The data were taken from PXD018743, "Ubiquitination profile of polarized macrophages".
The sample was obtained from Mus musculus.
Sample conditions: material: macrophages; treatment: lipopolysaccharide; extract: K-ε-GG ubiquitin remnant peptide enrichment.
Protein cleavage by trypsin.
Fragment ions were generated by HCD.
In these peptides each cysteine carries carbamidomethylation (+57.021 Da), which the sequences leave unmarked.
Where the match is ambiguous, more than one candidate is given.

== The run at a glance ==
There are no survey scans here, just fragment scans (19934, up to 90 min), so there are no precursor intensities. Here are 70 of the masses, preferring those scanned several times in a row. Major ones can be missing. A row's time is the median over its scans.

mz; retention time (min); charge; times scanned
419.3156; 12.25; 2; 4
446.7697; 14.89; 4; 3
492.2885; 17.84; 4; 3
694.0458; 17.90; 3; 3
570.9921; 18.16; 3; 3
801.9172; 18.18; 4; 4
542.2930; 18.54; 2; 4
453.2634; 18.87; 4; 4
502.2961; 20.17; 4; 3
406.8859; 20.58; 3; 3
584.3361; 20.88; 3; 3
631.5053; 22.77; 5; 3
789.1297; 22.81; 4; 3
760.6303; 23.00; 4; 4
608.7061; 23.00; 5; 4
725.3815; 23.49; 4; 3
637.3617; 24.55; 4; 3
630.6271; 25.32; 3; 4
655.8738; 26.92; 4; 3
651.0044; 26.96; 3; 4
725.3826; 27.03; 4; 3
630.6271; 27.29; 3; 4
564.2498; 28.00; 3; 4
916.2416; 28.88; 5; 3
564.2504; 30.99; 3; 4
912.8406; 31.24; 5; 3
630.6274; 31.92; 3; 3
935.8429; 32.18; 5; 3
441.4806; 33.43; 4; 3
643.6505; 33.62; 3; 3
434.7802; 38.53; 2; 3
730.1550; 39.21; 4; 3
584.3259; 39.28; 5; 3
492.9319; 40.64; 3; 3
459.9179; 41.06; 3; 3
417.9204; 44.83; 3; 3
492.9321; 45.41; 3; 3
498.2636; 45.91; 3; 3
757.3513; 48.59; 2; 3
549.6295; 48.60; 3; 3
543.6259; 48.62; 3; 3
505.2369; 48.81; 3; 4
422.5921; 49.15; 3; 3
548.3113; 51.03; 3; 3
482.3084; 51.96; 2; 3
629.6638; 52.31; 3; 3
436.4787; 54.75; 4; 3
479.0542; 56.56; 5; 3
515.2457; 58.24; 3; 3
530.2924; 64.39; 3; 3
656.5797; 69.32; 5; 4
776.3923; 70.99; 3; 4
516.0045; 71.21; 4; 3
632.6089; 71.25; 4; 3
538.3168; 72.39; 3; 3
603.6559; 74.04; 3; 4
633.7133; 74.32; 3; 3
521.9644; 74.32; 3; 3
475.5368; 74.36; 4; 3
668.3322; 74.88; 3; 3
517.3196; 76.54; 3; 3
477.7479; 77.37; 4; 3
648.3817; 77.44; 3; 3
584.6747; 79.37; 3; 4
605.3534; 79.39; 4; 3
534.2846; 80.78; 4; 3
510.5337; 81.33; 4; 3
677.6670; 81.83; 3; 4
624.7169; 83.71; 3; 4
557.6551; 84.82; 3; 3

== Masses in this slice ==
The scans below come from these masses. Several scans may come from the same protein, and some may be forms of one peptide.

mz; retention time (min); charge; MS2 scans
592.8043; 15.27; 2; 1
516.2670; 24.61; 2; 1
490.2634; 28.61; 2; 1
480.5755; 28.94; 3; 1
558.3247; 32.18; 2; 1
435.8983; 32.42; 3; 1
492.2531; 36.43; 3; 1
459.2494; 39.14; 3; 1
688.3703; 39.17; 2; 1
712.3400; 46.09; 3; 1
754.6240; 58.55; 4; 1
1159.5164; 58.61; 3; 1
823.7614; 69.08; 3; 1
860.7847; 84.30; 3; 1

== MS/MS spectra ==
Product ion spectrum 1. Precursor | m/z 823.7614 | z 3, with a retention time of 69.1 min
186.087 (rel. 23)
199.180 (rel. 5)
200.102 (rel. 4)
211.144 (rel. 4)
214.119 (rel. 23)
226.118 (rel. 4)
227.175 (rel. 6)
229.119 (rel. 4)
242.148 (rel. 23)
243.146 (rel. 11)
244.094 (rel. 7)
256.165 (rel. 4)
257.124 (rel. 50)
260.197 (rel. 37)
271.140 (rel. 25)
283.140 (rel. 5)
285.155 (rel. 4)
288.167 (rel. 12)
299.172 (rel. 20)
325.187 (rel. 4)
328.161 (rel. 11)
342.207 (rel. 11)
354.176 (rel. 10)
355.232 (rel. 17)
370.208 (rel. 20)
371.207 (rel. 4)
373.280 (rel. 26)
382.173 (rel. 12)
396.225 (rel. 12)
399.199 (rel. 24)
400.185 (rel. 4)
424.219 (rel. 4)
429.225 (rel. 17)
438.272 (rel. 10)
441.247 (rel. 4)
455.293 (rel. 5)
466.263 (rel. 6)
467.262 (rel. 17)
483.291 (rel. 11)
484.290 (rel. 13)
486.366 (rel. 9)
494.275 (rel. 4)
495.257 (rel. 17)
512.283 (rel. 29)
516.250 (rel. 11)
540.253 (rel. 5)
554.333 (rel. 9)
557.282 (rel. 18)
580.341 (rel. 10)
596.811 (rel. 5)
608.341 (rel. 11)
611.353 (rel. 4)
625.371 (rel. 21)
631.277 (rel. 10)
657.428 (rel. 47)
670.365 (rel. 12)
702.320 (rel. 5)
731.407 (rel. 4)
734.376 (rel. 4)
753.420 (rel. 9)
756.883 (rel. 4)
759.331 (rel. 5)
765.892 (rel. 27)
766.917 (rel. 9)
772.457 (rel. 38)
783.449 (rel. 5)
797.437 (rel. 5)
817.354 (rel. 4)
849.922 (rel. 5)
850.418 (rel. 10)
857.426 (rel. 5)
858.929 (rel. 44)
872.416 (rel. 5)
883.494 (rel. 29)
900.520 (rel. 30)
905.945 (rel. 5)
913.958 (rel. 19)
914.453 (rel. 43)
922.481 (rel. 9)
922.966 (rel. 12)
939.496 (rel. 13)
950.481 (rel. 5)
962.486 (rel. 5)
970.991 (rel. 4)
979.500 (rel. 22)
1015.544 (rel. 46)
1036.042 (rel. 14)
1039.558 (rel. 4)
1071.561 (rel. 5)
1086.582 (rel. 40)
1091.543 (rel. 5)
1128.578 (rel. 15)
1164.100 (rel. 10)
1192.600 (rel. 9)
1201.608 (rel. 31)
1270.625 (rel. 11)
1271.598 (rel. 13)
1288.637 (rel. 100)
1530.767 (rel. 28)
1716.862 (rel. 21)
Ion assignments:
260.20  y2
373.28  y3
486.37  y4
657.43  y6
772.46  y7
900.52  y8
1015.54  y9
1086.58  y10
1201.61  y11
1288.64  y12
1530.77  y13
765.89  y13^2
1716.86  y14
858.93  y14^2
922.97  y15^2
979.50  y16^2
1036.04  y17^2
1128.58  y19^2
1164.10  y20^2
214.12  b3
271.14  b4
399.20  b5
512.28  b6
625.37  b7
753.42  b8
939.50  b9
883.49  y8-17
1270.63  y12-18
1271.60  y12-17
756.88  y13-18^2
849.92  y14-18^2
850.42  y14-17^2
913.96  y15-18^2
914.45  y15-17^2
970.99  y16-17^2
382.17  b5-17
494.28  b6-18
495.26  b6-17
608.34  b7-17
922.48  b9-17
243.15  a4
484.29  a6
186.09  internal GQ
199.18  internal LL-28
200.10  internal AAG
227.18  internal LL
242.15  internal QL
244.09  internal DQ
257.12  internal AGQ
285.16  internal GNL
299.17  internal GQL
328.16  internal AAGQ
355.23  internal QLL
370.21  internal AGQL
400.19  internal DGNL
429.23  internal WK[GG]
483.29  internal QLLQ
557.28  internal QWK[GG]
670.37  internal LQWK[GG]
Candidate: AAAGQLLQWK[GG]SDADQDGNLLLK [almost certain, 99%]

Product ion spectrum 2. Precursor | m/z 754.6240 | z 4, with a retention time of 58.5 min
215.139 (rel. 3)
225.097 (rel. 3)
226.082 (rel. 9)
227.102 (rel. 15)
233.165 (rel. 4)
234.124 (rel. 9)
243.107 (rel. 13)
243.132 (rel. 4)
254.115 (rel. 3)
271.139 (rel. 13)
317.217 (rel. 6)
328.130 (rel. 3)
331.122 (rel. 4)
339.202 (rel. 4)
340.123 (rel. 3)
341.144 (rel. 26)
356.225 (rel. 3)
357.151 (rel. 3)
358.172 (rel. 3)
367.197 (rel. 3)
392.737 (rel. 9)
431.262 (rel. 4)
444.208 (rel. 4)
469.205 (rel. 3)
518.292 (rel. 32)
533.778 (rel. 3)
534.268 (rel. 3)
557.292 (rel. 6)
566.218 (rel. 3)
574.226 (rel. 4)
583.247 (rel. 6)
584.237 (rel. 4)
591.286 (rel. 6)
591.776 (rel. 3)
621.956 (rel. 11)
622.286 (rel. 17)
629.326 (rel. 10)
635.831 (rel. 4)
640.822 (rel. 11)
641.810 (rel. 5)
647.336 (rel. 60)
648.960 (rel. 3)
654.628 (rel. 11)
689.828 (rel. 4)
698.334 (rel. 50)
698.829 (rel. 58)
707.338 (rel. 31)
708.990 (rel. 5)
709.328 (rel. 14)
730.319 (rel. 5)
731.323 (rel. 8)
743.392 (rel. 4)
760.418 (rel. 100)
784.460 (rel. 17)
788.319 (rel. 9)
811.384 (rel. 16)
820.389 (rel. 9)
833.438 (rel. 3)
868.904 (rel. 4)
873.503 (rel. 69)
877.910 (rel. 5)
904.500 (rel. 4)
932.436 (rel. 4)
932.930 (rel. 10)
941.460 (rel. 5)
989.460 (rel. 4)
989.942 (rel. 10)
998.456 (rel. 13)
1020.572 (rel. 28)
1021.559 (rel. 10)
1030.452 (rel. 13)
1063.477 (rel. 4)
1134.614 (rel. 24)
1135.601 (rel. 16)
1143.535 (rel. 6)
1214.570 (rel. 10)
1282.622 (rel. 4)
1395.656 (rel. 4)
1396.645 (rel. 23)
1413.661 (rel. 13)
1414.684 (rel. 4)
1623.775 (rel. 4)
Ion assignments:
317.22  y3
431.26  y4
518.29  y5
647.34  y6
760.42  y7
873.50  y8
1020.57  y9
1134.61  y10
271.14  b3
1413.66  b12
707.34  b12^2
820.39  b14^2
998.46  b17^2
629.33  y6-18
743.39  y7-17
1143.54  y20-17^2
254.12  b3-17
367.20  b4-17
533.78  b9-18^2
534.27  b9-17^2
591.29  b10-18^2
591.78  b10-17^2
640.82  b11-18^2
1395.66  b12-18
1396.65  b12-17
698.33  b12-18^2
698.83  b12-17^2
811.38  b14-18^2
868.90  b15-17^2
932.44  b16-18^2
932.93  b16-17^2
989.46  b17-18^2
989.94  b17-17^2
1063.48  b18-17^2
215.14  internal LE-28
225.10  internal SH
227.10  internal PE
243.11  internal NQ
243.13  internal LE
331.12  internal ESN
341.14  internal PEN
357.15  internal NQN
444.21  internal LESN
469.21  internal PENQ
583.25  internal PENQN
Candidate: QAALK[GG]SHYADVDPENQNFLLESNLGK [highly likely, 90%]

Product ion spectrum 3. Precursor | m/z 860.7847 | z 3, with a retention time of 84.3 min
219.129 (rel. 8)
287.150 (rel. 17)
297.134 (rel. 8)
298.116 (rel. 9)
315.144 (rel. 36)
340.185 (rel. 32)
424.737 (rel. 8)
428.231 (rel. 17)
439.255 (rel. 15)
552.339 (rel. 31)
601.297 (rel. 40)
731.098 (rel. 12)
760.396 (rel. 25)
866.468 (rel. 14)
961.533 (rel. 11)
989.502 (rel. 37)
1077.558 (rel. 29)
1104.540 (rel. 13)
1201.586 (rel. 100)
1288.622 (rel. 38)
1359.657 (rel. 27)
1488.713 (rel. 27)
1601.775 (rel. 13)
Ion assignments:
760.40  y5
989.50  y8
1104.54  y9
1201.59  y10
601.30  y10^2
1288.62  y11
1359.66  y12
1488.71  y13
1601.78  y14
315.14  b2
428.23  b3
866.47  b7
297.13  b2-18
298.12  b2-17
961.53  b8-18
287.15  a2
340.19  internal PLE
439.26  internal PLEV
552.34  internal PLEVI
Candidate: QWLPLEVILEASPDGATSQQK[GG]R [almost certain, 99%]

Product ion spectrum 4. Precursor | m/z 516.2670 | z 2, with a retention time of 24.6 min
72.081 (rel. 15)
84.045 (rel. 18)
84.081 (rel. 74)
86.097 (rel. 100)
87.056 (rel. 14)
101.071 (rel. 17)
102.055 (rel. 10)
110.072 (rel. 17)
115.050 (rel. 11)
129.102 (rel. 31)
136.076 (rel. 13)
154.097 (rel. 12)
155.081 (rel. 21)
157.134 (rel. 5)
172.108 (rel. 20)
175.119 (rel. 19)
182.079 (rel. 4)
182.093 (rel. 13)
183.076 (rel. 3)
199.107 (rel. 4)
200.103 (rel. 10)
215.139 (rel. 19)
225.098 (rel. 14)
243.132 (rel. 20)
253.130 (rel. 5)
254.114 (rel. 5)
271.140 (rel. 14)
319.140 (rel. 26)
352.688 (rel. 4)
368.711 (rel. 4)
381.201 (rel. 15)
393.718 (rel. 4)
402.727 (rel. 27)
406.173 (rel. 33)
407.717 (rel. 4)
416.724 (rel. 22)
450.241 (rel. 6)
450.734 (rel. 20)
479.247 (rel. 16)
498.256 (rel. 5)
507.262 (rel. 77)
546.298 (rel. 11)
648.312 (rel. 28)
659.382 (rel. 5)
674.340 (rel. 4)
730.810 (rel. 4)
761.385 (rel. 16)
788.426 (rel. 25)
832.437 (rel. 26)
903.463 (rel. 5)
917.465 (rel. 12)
Ion assignments:
182.08  y1
319.14  y2
406.17  y3
648.31  y4
761.39  y5
381.20  y5^2
832.44  y6
416.72  y6^2
903.46  y7
200.10  b2
271.14  b3
407.72  y6-18^2
182.09  b2-18
183.08  b2-17
253.13  b3-18
254.11  b3-17
101.07  a1
172.11  a2
507.26  prec-18^2
225.10  internal SH
84.05  Imm-Q-17
86.10  Imm-L/I
110.07  Imm-H
136.08  Imm-Y
Candidate: QAALK[GG]SHY [almost certain, 99%]

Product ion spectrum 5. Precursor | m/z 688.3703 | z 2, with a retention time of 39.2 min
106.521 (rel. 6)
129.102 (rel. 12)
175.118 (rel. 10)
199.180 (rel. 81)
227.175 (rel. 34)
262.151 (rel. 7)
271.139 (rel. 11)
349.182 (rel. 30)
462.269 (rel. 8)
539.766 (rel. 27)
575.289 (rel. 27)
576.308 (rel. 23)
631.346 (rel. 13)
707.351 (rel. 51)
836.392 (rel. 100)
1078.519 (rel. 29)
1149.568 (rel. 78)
Ion assignments:
175.12  y1
262.15  y2
349.18  y3
462.27  y4
576.31  y5
707.35  y6
836.39  y7
1078.52  y8
539.77  y8^2
1149.57  y9
575.29  y9^2
227.18  b2
199.18  a2
Candidate: LIAK[GG]EMNISSR [almost certain, 99%]

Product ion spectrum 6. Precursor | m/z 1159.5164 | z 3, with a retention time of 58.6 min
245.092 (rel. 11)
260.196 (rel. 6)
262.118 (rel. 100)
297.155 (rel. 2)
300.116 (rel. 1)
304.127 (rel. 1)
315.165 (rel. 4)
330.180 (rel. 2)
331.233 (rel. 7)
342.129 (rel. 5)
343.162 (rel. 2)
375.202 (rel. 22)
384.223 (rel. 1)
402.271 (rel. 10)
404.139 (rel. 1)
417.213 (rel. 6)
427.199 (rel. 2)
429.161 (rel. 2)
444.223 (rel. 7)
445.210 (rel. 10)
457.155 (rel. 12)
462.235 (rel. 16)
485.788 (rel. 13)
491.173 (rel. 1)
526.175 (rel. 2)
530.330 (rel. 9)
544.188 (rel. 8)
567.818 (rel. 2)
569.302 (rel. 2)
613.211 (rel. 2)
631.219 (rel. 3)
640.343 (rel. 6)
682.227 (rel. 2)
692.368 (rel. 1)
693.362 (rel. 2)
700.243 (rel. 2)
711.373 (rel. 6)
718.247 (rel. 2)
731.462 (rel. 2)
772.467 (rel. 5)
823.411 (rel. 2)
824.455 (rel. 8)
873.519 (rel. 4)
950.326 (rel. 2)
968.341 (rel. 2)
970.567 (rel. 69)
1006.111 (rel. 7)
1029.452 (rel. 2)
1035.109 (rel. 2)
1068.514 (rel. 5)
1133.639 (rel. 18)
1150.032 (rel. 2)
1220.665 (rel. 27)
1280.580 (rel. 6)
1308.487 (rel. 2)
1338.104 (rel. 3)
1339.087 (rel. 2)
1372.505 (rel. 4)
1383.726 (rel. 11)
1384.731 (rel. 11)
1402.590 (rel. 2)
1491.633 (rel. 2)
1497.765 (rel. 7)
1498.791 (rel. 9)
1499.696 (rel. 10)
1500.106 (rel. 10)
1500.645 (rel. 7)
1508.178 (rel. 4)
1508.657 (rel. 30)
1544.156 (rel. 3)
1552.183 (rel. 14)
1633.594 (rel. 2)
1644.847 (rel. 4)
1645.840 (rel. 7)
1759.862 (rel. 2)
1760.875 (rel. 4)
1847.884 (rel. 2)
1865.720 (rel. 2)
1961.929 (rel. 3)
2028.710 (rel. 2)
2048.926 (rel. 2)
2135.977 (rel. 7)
Ion assignments:
260.20  y2
331.23  y3
402.27  y4
530.33  y5
772.47  y6
873.52  y7
970.57  y8
485.79  y8^2
1133.64  y9
1220.67  y10
1383.73  y11
692.37  y11^2
1497.77  y12
1644.85  y13
1759.86  y14
262.12  b2
375.20  b3
462.24  b4
245.09  b2-17
444.22  b4-18
445.21  b4-17
297.16  internal NIS-18
315.17  internal NIS
342.13  internal PDE
384.22  internal QAAL
404.14  internal SNSD
429.16  internal SPDE
457.16  internal PDED
544.19  internal PDEDS
569.30  internal PTK[GG]Q
631.22  internal PDEDSS
640.34  internal PTK[GG]QA
711.37  internal PTK[GG]QAA
1384.73  y11 isotope
1645.84  y13 isotope
Candidate: FNISPDEDSSSYSSNSDFNYSYPTK[GG]QAALK [almost certain, 99%]

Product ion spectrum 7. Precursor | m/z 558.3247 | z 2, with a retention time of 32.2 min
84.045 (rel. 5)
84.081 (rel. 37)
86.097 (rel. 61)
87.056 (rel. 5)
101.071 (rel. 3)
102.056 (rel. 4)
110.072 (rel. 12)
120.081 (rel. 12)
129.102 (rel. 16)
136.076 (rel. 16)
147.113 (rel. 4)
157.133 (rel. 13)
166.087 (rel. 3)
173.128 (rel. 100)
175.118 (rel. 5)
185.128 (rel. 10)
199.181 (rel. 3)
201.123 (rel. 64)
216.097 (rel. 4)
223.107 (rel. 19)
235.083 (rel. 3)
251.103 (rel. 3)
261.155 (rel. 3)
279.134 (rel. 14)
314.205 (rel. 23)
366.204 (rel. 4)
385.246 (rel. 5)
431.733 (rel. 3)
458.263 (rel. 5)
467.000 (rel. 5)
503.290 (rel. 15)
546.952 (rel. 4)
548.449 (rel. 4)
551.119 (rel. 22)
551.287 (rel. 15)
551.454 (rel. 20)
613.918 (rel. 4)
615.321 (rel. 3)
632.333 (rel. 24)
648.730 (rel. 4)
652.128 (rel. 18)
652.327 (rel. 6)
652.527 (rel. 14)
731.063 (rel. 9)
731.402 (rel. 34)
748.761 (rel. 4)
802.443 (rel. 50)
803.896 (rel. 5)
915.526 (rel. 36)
Ion assignments:
147.11  y1
261.16  y2
503.29  y3
632.33  y4
731.40  y5
366.20  y5^2
802.44  y6
915.53  y7
458.26  y7^2
201.12  b2
314.21  b3
385.25  b4
129.10  y1-18
173.13  a2
157.13  internal LA-28
185.13  internal LA
84.05  Imm-E-18
84.08  Imm-K-17
86.10  Imm-L/I
87.06  Imm-N
102.06  Imm-E
Candidate: SILAVEK[GG]NK [almost certain, 98%]

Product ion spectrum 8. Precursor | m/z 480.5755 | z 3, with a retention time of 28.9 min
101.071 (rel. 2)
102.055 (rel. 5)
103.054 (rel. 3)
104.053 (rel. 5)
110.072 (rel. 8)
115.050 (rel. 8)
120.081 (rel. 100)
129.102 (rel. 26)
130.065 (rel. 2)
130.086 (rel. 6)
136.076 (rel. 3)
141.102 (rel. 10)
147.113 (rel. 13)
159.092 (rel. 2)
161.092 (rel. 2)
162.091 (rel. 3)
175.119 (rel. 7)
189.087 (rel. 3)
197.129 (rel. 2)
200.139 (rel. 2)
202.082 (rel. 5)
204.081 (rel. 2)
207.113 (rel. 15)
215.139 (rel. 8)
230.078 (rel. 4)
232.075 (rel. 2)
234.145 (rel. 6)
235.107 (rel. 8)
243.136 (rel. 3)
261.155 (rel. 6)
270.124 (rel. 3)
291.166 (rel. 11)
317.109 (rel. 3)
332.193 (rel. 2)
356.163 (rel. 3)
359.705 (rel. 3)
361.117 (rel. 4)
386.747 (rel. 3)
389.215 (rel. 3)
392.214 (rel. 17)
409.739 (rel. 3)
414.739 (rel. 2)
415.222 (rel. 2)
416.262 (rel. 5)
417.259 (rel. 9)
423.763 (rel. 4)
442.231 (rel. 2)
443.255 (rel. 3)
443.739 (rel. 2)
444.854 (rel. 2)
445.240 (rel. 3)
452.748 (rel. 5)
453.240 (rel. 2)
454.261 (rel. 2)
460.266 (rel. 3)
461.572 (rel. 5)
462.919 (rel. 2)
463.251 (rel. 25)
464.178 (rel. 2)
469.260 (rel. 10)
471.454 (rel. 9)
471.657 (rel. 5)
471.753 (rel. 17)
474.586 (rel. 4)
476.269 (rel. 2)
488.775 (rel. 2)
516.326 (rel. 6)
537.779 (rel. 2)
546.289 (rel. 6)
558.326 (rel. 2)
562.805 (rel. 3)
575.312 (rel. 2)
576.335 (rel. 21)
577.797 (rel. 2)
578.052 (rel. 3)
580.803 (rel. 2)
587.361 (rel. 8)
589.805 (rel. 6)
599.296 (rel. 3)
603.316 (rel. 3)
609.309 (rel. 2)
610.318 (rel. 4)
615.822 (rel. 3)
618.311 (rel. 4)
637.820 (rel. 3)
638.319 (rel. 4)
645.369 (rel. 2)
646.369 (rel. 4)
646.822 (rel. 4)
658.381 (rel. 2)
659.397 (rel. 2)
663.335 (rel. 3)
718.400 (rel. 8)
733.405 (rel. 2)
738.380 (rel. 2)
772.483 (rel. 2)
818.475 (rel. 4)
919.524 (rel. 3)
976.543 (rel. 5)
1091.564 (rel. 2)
Ion assignments:
147.11  y1
234.15  y2
291.17  y3
392.21  y4
463.25  y5
576.34  y6
818.48  y7
409.74  y7^2
919.52  y8
460.27  y8^2
976.54  y9
488.78  y9^2
1091.56  y10
546.29  y10^2
646.82  y12^2
235.11  b2
464.18  b4
129.10  y1-18
130.09  y1-17
445.24  y5-18
558.33  y6-18
537.78  y10-17^2
637.82  y12-18^2
638.32  y12-17^2
207.11  a2
202.08  internal SN
230.08  internal ND
317.11  internal SND
120.08  Imm-F
Candidate: FSNDGTK[GG]LATGSK [almost certain, 99%]

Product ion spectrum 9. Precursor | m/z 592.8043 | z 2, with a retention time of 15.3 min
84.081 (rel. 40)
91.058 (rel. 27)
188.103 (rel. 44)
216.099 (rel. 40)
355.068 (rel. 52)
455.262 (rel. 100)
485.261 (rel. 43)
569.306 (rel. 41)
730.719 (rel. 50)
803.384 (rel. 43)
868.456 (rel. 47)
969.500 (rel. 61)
Ion assignments:
455.26  y5
569.31  y6
868.46  y8
969.50  y9
485.26  y9^2
216.10  b2
188.10  a2
84.08  Imm-K-17
Candidate: NTTGK[GG]NPGPGK [highly likely, 90%]

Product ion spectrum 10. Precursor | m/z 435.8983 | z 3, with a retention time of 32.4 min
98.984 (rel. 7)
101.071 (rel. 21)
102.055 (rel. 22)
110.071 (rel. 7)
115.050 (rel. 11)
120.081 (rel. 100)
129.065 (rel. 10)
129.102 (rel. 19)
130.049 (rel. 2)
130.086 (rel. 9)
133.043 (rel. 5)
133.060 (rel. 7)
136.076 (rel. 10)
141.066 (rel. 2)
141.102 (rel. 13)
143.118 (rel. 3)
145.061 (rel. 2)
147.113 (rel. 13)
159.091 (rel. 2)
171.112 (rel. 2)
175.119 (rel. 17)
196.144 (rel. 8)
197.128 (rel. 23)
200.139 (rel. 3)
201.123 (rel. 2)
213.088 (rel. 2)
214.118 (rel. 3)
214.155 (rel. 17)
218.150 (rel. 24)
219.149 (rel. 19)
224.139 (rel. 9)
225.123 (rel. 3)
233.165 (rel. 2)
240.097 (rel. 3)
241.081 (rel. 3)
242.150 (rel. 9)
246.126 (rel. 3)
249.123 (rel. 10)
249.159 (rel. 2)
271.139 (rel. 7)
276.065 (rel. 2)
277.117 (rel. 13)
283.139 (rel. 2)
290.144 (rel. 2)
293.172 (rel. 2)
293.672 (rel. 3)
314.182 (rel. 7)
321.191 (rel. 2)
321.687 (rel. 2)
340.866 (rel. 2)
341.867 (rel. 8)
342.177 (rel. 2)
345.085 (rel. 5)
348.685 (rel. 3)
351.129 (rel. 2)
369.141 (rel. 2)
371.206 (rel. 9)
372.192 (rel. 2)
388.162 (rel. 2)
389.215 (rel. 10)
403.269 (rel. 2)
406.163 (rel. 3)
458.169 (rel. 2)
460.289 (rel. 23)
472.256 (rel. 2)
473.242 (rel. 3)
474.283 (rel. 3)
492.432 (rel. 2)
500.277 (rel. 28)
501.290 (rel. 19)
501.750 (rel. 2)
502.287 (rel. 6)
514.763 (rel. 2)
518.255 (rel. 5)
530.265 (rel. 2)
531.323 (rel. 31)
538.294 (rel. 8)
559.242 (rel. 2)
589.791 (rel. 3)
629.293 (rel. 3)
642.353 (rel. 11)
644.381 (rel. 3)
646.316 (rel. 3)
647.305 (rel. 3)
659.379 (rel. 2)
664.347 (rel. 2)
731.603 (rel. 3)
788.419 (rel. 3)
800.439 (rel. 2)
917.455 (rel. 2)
Ion assignments:
147.11  y1
218.15  y2
460.29  y3
531.32  y4
659.38  y5
788.42  y6
917.46  y7
242.15  b2
389.22  b3
518.26  b4
647.31  b5
129.10  y1-18
130.09  y1-17
200.14  y2-18
201.12  y2-17
642.35  y5-17
321.69  y5-17^2
224.14  b2-18
225.12  b2-17
371.21  b3-18
372.19  b3-17
629.29  b5-18
101.07  a1
214.16  a2
249.12  internal FE-28
277.12  internal FE
314.18  internal AK[GG]
406.16  internal FEE
102.06  Imm-E
120.08  Imm-F
Candidate: QLFEEQAK[GG]AK [almost certain, 99%]

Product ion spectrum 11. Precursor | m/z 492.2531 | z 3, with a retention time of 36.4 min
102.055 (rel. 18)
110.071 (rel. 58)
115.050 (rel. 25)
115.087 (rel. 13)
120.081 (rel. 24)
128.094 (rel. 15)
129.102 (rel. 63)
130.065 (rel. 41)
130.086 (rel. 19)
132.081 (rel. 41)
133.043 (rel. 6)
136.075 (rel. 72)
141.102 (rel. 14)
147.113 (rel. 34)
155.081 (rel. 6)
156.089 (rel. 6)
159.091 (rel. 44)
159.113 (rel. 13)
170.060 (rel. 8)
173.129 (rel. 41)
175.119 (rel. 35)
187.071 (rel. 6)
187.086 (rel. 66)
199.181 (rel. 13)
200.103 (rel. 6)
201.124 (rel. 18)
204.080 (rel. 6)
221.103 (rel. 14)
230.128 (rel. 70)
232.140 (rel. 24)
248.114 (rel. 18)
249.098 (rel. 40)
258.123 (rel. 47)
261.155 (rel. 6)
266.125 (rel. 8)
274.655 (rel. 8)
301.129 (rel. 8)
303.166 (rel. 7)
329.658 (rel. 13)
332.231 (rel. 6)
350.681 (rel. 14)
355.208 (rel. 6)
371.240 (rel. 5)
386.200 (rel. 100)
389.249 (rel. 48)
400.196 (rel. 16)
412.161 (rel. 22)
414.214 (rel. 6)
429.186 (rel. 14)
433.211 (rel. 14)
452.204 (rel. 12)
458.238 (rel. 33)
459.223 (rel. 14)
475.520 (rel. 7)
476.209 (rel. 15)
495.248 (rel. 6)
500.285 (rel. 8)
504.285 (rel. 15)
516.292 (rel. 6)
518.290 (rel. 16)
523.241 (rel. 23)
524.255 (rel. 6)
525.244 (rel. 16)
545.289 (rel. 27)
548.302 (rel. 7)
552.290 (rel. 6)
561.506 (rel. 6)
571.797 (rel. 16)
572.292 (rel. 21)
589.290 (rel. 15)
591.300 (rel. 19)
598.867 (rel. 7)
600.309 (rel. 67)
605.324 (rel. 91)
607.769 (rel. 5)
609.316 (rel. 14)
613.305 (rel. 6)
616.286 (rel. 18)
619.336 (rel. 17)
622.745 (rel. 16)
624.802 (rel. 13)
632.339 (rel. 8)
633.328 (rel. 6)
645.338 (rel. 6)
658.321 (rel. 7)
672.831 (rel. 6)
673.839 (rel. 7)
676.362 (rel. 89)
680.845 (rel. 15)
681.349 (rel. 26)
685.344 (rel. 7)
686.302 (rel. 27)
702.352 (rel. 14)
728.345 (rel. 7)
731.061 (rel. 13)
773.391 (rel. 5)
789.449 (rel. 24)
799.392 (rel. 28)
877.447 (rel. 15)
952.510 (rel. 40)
Ion assignments:
147.11  y1
389.25  y2
518.29  y3
605.32  y4
303.17  y4^2
676.36  y5
789.45  y6
952.51  y7
545.29  y8^2
609.32  y9^2
702.35  y10^2
258.12  b2
523.24  b4
686.30  b5
799.39  b6
400.20  b6^2
129.10  y1-18
130.09  y1-17
371.24  y2-18
500.29  y3-18
600.31  y9-18^2
230.13  a2
495.25  a4
266.13  internal QH
301.13  internal HY
414.21  internal HYL
429.19  internal QHY
452.20  internal WQH
459.22  internal SEK[GG]
102.06  Imm-E
110.07  Imm-H
136.08  Imm-Y
159.09  Imm-W
Candidate: AWQHYLASEK[GG]K [almost certain, 99%]

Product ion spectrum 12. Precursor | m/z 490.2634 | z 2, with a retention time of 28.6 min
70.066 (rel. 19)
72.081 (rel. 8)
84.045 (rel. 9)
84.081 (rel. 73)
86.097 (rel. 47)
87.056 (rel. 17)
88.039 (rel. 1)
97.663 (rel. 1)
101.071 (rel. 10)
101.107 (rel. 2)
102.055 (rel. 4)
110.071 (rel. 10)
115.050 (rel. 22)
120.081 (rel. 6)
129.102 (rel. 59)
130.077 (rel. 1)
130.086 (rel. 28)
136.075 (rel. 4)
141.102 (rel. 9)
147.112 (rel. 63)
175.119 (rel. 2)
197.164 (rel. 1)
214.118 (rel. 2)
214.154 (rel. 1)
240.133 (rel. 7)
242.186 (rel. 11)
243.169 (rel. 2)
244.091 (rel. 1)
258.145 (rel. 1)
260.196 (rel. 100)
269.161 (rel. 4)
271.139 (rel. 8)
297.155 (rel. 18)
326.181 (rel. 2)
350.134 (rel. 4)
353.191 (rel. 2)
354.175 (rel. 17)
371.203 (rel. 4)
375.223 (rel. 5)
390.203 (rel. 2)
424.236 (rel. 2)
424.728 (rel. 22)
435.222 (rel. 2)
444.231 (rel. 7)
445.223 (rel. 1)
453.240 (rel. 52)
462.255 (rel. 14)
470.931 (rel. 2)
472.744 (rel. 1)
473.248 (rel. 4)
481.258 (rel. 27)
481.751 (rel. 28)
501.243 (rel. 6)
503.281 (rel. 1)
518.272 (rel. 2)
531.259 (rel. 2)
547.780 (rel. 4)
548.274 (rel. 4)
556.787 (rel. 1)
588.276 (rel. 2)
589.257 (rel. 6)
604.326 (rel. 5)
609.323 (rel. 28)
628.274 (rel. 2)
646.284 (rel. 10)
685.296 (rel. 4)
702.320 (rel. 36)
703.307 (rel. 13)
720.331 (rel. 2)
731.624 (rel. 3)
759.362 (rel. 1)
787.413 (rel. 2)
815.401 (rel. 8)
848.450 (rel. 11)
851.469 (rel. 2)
Ion assignments:
147.11  y1
260.20  y2
375.22  y3
462.26  y4
609.32  y5
371.20  b2
518.27  b3
720.33  b5
129.10  y1-18
130.09  y1-17
242.19  y2-18
243.17  y2-17
445.22  y4-17
353.19  b2-18
354.18  b2-17
501.24  b3-17
588.28  b4-17
702.32  b5-18
703.31  b5-17
815.40  b6-18
481.26  prec-18^2
481.75  prec-17^2
350.13  internal FSD
84.05  Imm-Q-17
84.08  Imm-K-17
86.10  Imm-L/I
88.04  Imm-D
101.07  Imm-Q
101.11  Imm-K
120.08  Imm-F
Candidate: K[GG]QFSDLK [about even, 55%]; else QK[GG]FSDLK [about even, 45%]
Two adjacent residues could be the other way round.

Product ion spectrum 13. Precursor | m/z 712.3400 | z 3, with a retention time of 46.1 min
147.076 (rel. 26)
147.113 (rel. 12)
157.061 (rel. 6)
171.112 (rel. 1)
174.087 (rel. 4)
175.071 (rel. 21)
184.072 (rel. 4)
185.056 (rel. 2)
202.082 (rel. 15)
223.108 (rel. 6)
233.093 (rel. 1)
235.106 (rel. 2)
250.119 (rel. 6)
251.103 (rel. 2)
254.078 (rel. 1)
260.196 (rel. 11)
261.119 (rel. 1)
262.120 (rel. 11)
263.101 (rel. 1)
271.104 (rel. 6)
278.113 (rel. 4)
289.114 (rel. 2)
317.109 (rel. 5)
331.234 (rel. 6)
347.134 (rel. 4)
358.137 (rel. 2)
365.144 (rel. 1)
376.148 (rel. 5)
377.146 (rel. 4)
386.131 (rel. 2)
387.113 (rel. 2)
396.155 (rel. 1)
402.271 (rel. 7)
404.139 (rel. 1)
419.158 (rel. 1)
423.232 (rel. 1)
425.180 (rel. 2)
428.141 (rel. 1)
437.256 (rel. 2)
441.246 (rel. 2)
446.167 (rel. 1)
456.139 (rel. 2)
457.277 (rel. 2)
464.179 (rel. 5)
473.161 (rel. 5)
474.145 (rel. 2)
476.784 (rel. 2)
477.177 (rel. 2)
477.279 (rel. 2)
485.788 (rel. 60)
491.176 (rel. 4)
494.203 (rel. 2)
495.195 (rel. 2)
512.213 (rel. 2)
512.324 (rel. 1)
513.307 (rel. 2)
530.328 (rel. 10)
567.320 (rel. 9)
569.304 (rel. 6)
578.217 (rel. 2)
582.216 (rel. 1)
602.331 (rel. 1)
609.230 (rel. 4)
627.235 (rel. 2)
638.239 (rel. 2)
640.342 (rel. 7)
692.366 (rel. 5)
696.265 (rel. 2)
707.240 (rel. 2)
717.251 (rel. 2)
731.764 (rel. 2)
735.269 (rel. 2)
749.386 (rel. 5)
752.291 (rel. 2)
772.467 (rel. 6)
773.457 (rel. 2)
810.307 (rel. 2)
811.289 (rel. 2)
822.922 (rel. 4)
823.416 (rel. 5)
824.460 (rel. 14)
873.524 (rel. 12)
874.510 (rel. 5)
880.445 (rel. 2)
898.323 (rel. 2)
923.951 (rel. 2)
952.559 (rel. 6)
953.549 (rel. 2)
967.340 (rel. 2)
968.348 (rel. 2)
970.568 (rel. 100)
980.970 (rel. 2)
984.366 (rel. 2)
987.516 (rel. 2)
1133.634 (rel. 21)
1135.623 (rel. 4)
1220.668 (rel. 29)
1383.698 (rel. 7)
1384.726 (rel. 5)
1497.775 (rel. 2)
Relative to scan 6, the neutral mass is about 1341.53 Da lighter. The peaks in common include scan 6's y6, y7, y8, y8^2, y9, y10, y11^2 and y12.
Ion assignments:
147.11  y1
260.20  y2
331.23  y3
402.27  y4
530.33  y5
772.47  y6
873.52  y7
437.26  y7^2
970.57  y8
485.79  y8^2
1133.63  y9
567.32  y9^2
1220.67  y10
692.37  y11^2
1497.78  y12
749.39  y12^2
822.92  y13^2
880.45  y14^2
923.95  y15^2
980.97  y16^2
175.07  b2
289.11  b3
376.15  b4
491.18  b5
638.24  b6
752.29  b7
513.31  y5-17
952.56  y8-18
953.55  y8-17
476.78  y8-18^2
477.28  y8-17^2
602.33  y10-17^2
157.06  b2-18
271.10  b3-18
358.14  b4-18
473.16  b5-18
474.15  b5-17
735.27  b7-17
898.32  b8-17
984.37  b9-18
147.08  a2
261.12  a3
174.09  internal SN-28
184.07  internal SN-18
202.08  internal SN
223.11  internal YS-28
233.09  internal YS-18
235.11  internal DF-28
250.12  internal NY-28
251.10  internal YS
262.12  internal FN
263.10  internal DF
278.11  internal NY
317.11  internal NSD
347.13  internal NYS-18
365.14  internal NYS
377.15  internal DFN
404.14  internal SNSD
423.23  internal PTK[GG]-18
425.18  internal FNY
441.25  internal PTK[GG]
464.18  internal NSDF
512.21  internal FNYS
569.30  internal PTK[GG]Q
640.34  internal PTK[GG]QA
823.42  y13^2 isotope
Candidate: SSNSDFNYSYPTK[GG]QAALK [almost certain, 99%]

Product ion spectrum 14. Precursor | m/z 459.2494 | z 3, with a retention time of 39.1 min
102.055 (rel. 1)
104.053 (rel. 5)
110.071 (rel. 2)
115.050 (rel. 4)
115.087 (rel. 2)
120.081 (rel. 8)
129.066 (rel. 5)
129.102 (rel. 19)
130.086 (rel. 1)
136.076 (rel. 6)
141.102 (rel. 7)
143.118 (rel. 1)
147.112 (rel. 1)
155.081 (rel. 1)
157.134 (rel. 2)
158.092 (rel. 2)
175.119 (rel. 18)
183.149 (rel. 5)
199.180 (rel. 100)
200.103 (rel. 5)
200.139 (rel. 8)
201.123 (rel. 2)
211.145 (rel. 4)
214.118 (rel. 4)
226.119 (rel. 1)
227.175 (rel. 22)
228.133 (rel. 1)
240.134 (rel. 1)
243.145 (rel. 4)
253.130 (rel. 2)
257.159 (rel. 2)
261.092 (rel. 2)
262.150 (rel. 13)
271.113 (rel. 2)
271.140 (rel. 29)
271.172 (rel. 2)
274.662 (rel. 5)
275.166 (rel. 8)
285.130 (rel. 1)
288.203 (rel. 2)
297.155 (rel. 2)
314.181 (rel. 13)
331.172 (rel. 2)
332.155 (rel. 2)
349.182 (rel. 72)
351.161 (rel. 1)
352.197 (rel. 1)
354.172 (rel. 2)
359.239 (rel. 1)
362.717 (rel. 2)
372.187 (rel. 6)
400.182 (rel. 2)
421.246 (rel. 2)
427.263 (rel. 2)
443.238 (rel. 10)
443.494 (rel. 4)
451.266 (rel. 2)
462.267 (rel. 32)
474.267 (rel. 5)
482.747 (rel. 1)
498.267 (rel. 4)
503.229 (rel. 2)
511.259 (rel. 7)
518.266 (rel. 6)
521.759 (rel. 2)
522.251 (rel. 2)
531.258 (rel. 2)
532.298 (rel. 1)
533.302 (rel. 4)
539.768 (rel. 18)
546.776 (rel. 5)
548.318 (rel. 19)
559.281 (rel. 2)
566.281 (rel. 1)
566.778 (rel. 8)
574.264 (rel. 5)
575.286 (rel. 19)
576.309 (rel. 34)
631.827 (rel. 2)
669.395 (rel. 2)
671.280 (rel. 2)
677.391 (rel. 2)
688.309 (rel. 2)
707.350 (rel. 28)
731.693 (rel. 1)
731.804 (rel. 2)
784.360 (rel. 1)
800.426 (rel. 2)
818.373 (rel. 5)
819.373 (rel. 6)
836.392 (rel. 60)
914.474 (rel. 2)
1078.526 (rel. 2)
Same neutral mass as scan 5, in a different charge state and at about the same time. Recurring here: that scan's y3, y4, y5, y6, y7, y8, y8^2 and y9^2.
Ion assignments:
175.12  y1
262.15  y2
349.18  y3
462.27  y4
576.31  y5
707.35  y6
836.39  y7
1078.53  y8
539.77  y8^2
575.29  y9^2
631.83  y10^2
227.18  b2
669.40  b5
800.43  b6
914.47  b7
158.09  y1-17
331.17  y3-18
332.16  y3-17
559.28  y5-17
819.37  y7-17
531.26  y8-17^2
566.28  y9-18^2
566.78  y9-17^2
199.18  a2
200.14  internal NI-28
201.12  internal IS
228.13  internal NI
261.09  internal EM
314.18  internal AK[GG]
372.19  internal K[GG]E
427.26  internal IAK[GG]
503.23  internal K[GG]EM
574.26  internal AK[GG]EM
102.06  Imm-E
104.05  Imm-M
Candidate: LIAK[GG]EMNISSR [almost certain, 99%]

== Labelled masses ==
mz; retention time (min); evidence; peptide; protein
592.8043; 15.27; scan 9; NTTGK[GG]NPGPGK; Wdfy4
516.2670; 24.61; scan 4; QAALK[GG]SHY; Slc38a2
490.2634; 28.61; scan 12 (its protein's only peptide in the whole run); K[GG]QFSDLK (uncertain); Pgm2, if the peptide is right (rests on one peptide)
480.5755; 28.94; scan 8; FSNDGTK[GG]LATGSK; Wdr26
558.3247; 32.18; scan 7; SILAVEK[GG]NK; Wdfy4
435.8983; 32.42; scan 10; QLFEEQAK[GG]AK; Kars1
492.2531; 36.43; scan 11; AWQHYLASEK[GG]K; Wdfy4
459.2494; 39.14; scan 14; LIAK[GG]EMNISSR; Wdfy4
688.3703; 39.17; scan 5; LIAK[GG]EMNISSR; Wdfy4
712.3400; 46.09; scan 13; SSNSDFNYSYPTK[GG]QAALK; Slc38a2
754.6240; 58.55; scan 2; QAALK[GG]SHYADVDPENQNFLLESNLGK; Slc38a2
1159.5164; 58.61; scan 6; FNISPDEDSSSYSSNSDFNYSYPTK[GG]QAALK; Slc38a2
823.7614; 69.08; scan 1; AAAGQLLQWK[GG]SDADQDGNLLLK; Wdfy4
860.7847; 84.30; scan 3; QWLPLEVILEASPDGATSQQK[GG]R; Wdfy4

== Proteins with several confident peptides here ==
- Scans 1, 3, 5, 7, 9, 11 and 14: 6 peptides of WD repeat- and FYVE domain-containing protein 4 (Wdfy4, E9Q2M9). These scans cover residues 121-142, 1307-1317, 1887-1908, 2164-2174, 2820-2830 and 2885-2893 of its 3183 residues.
- Scans 2, 4, 6 and 13: 4 peptides of Sodium-coupled neutral amino acid symporter 2 (Slc38a2, Q8CFE6). These scans cover residues 9-59 of its 504 residues.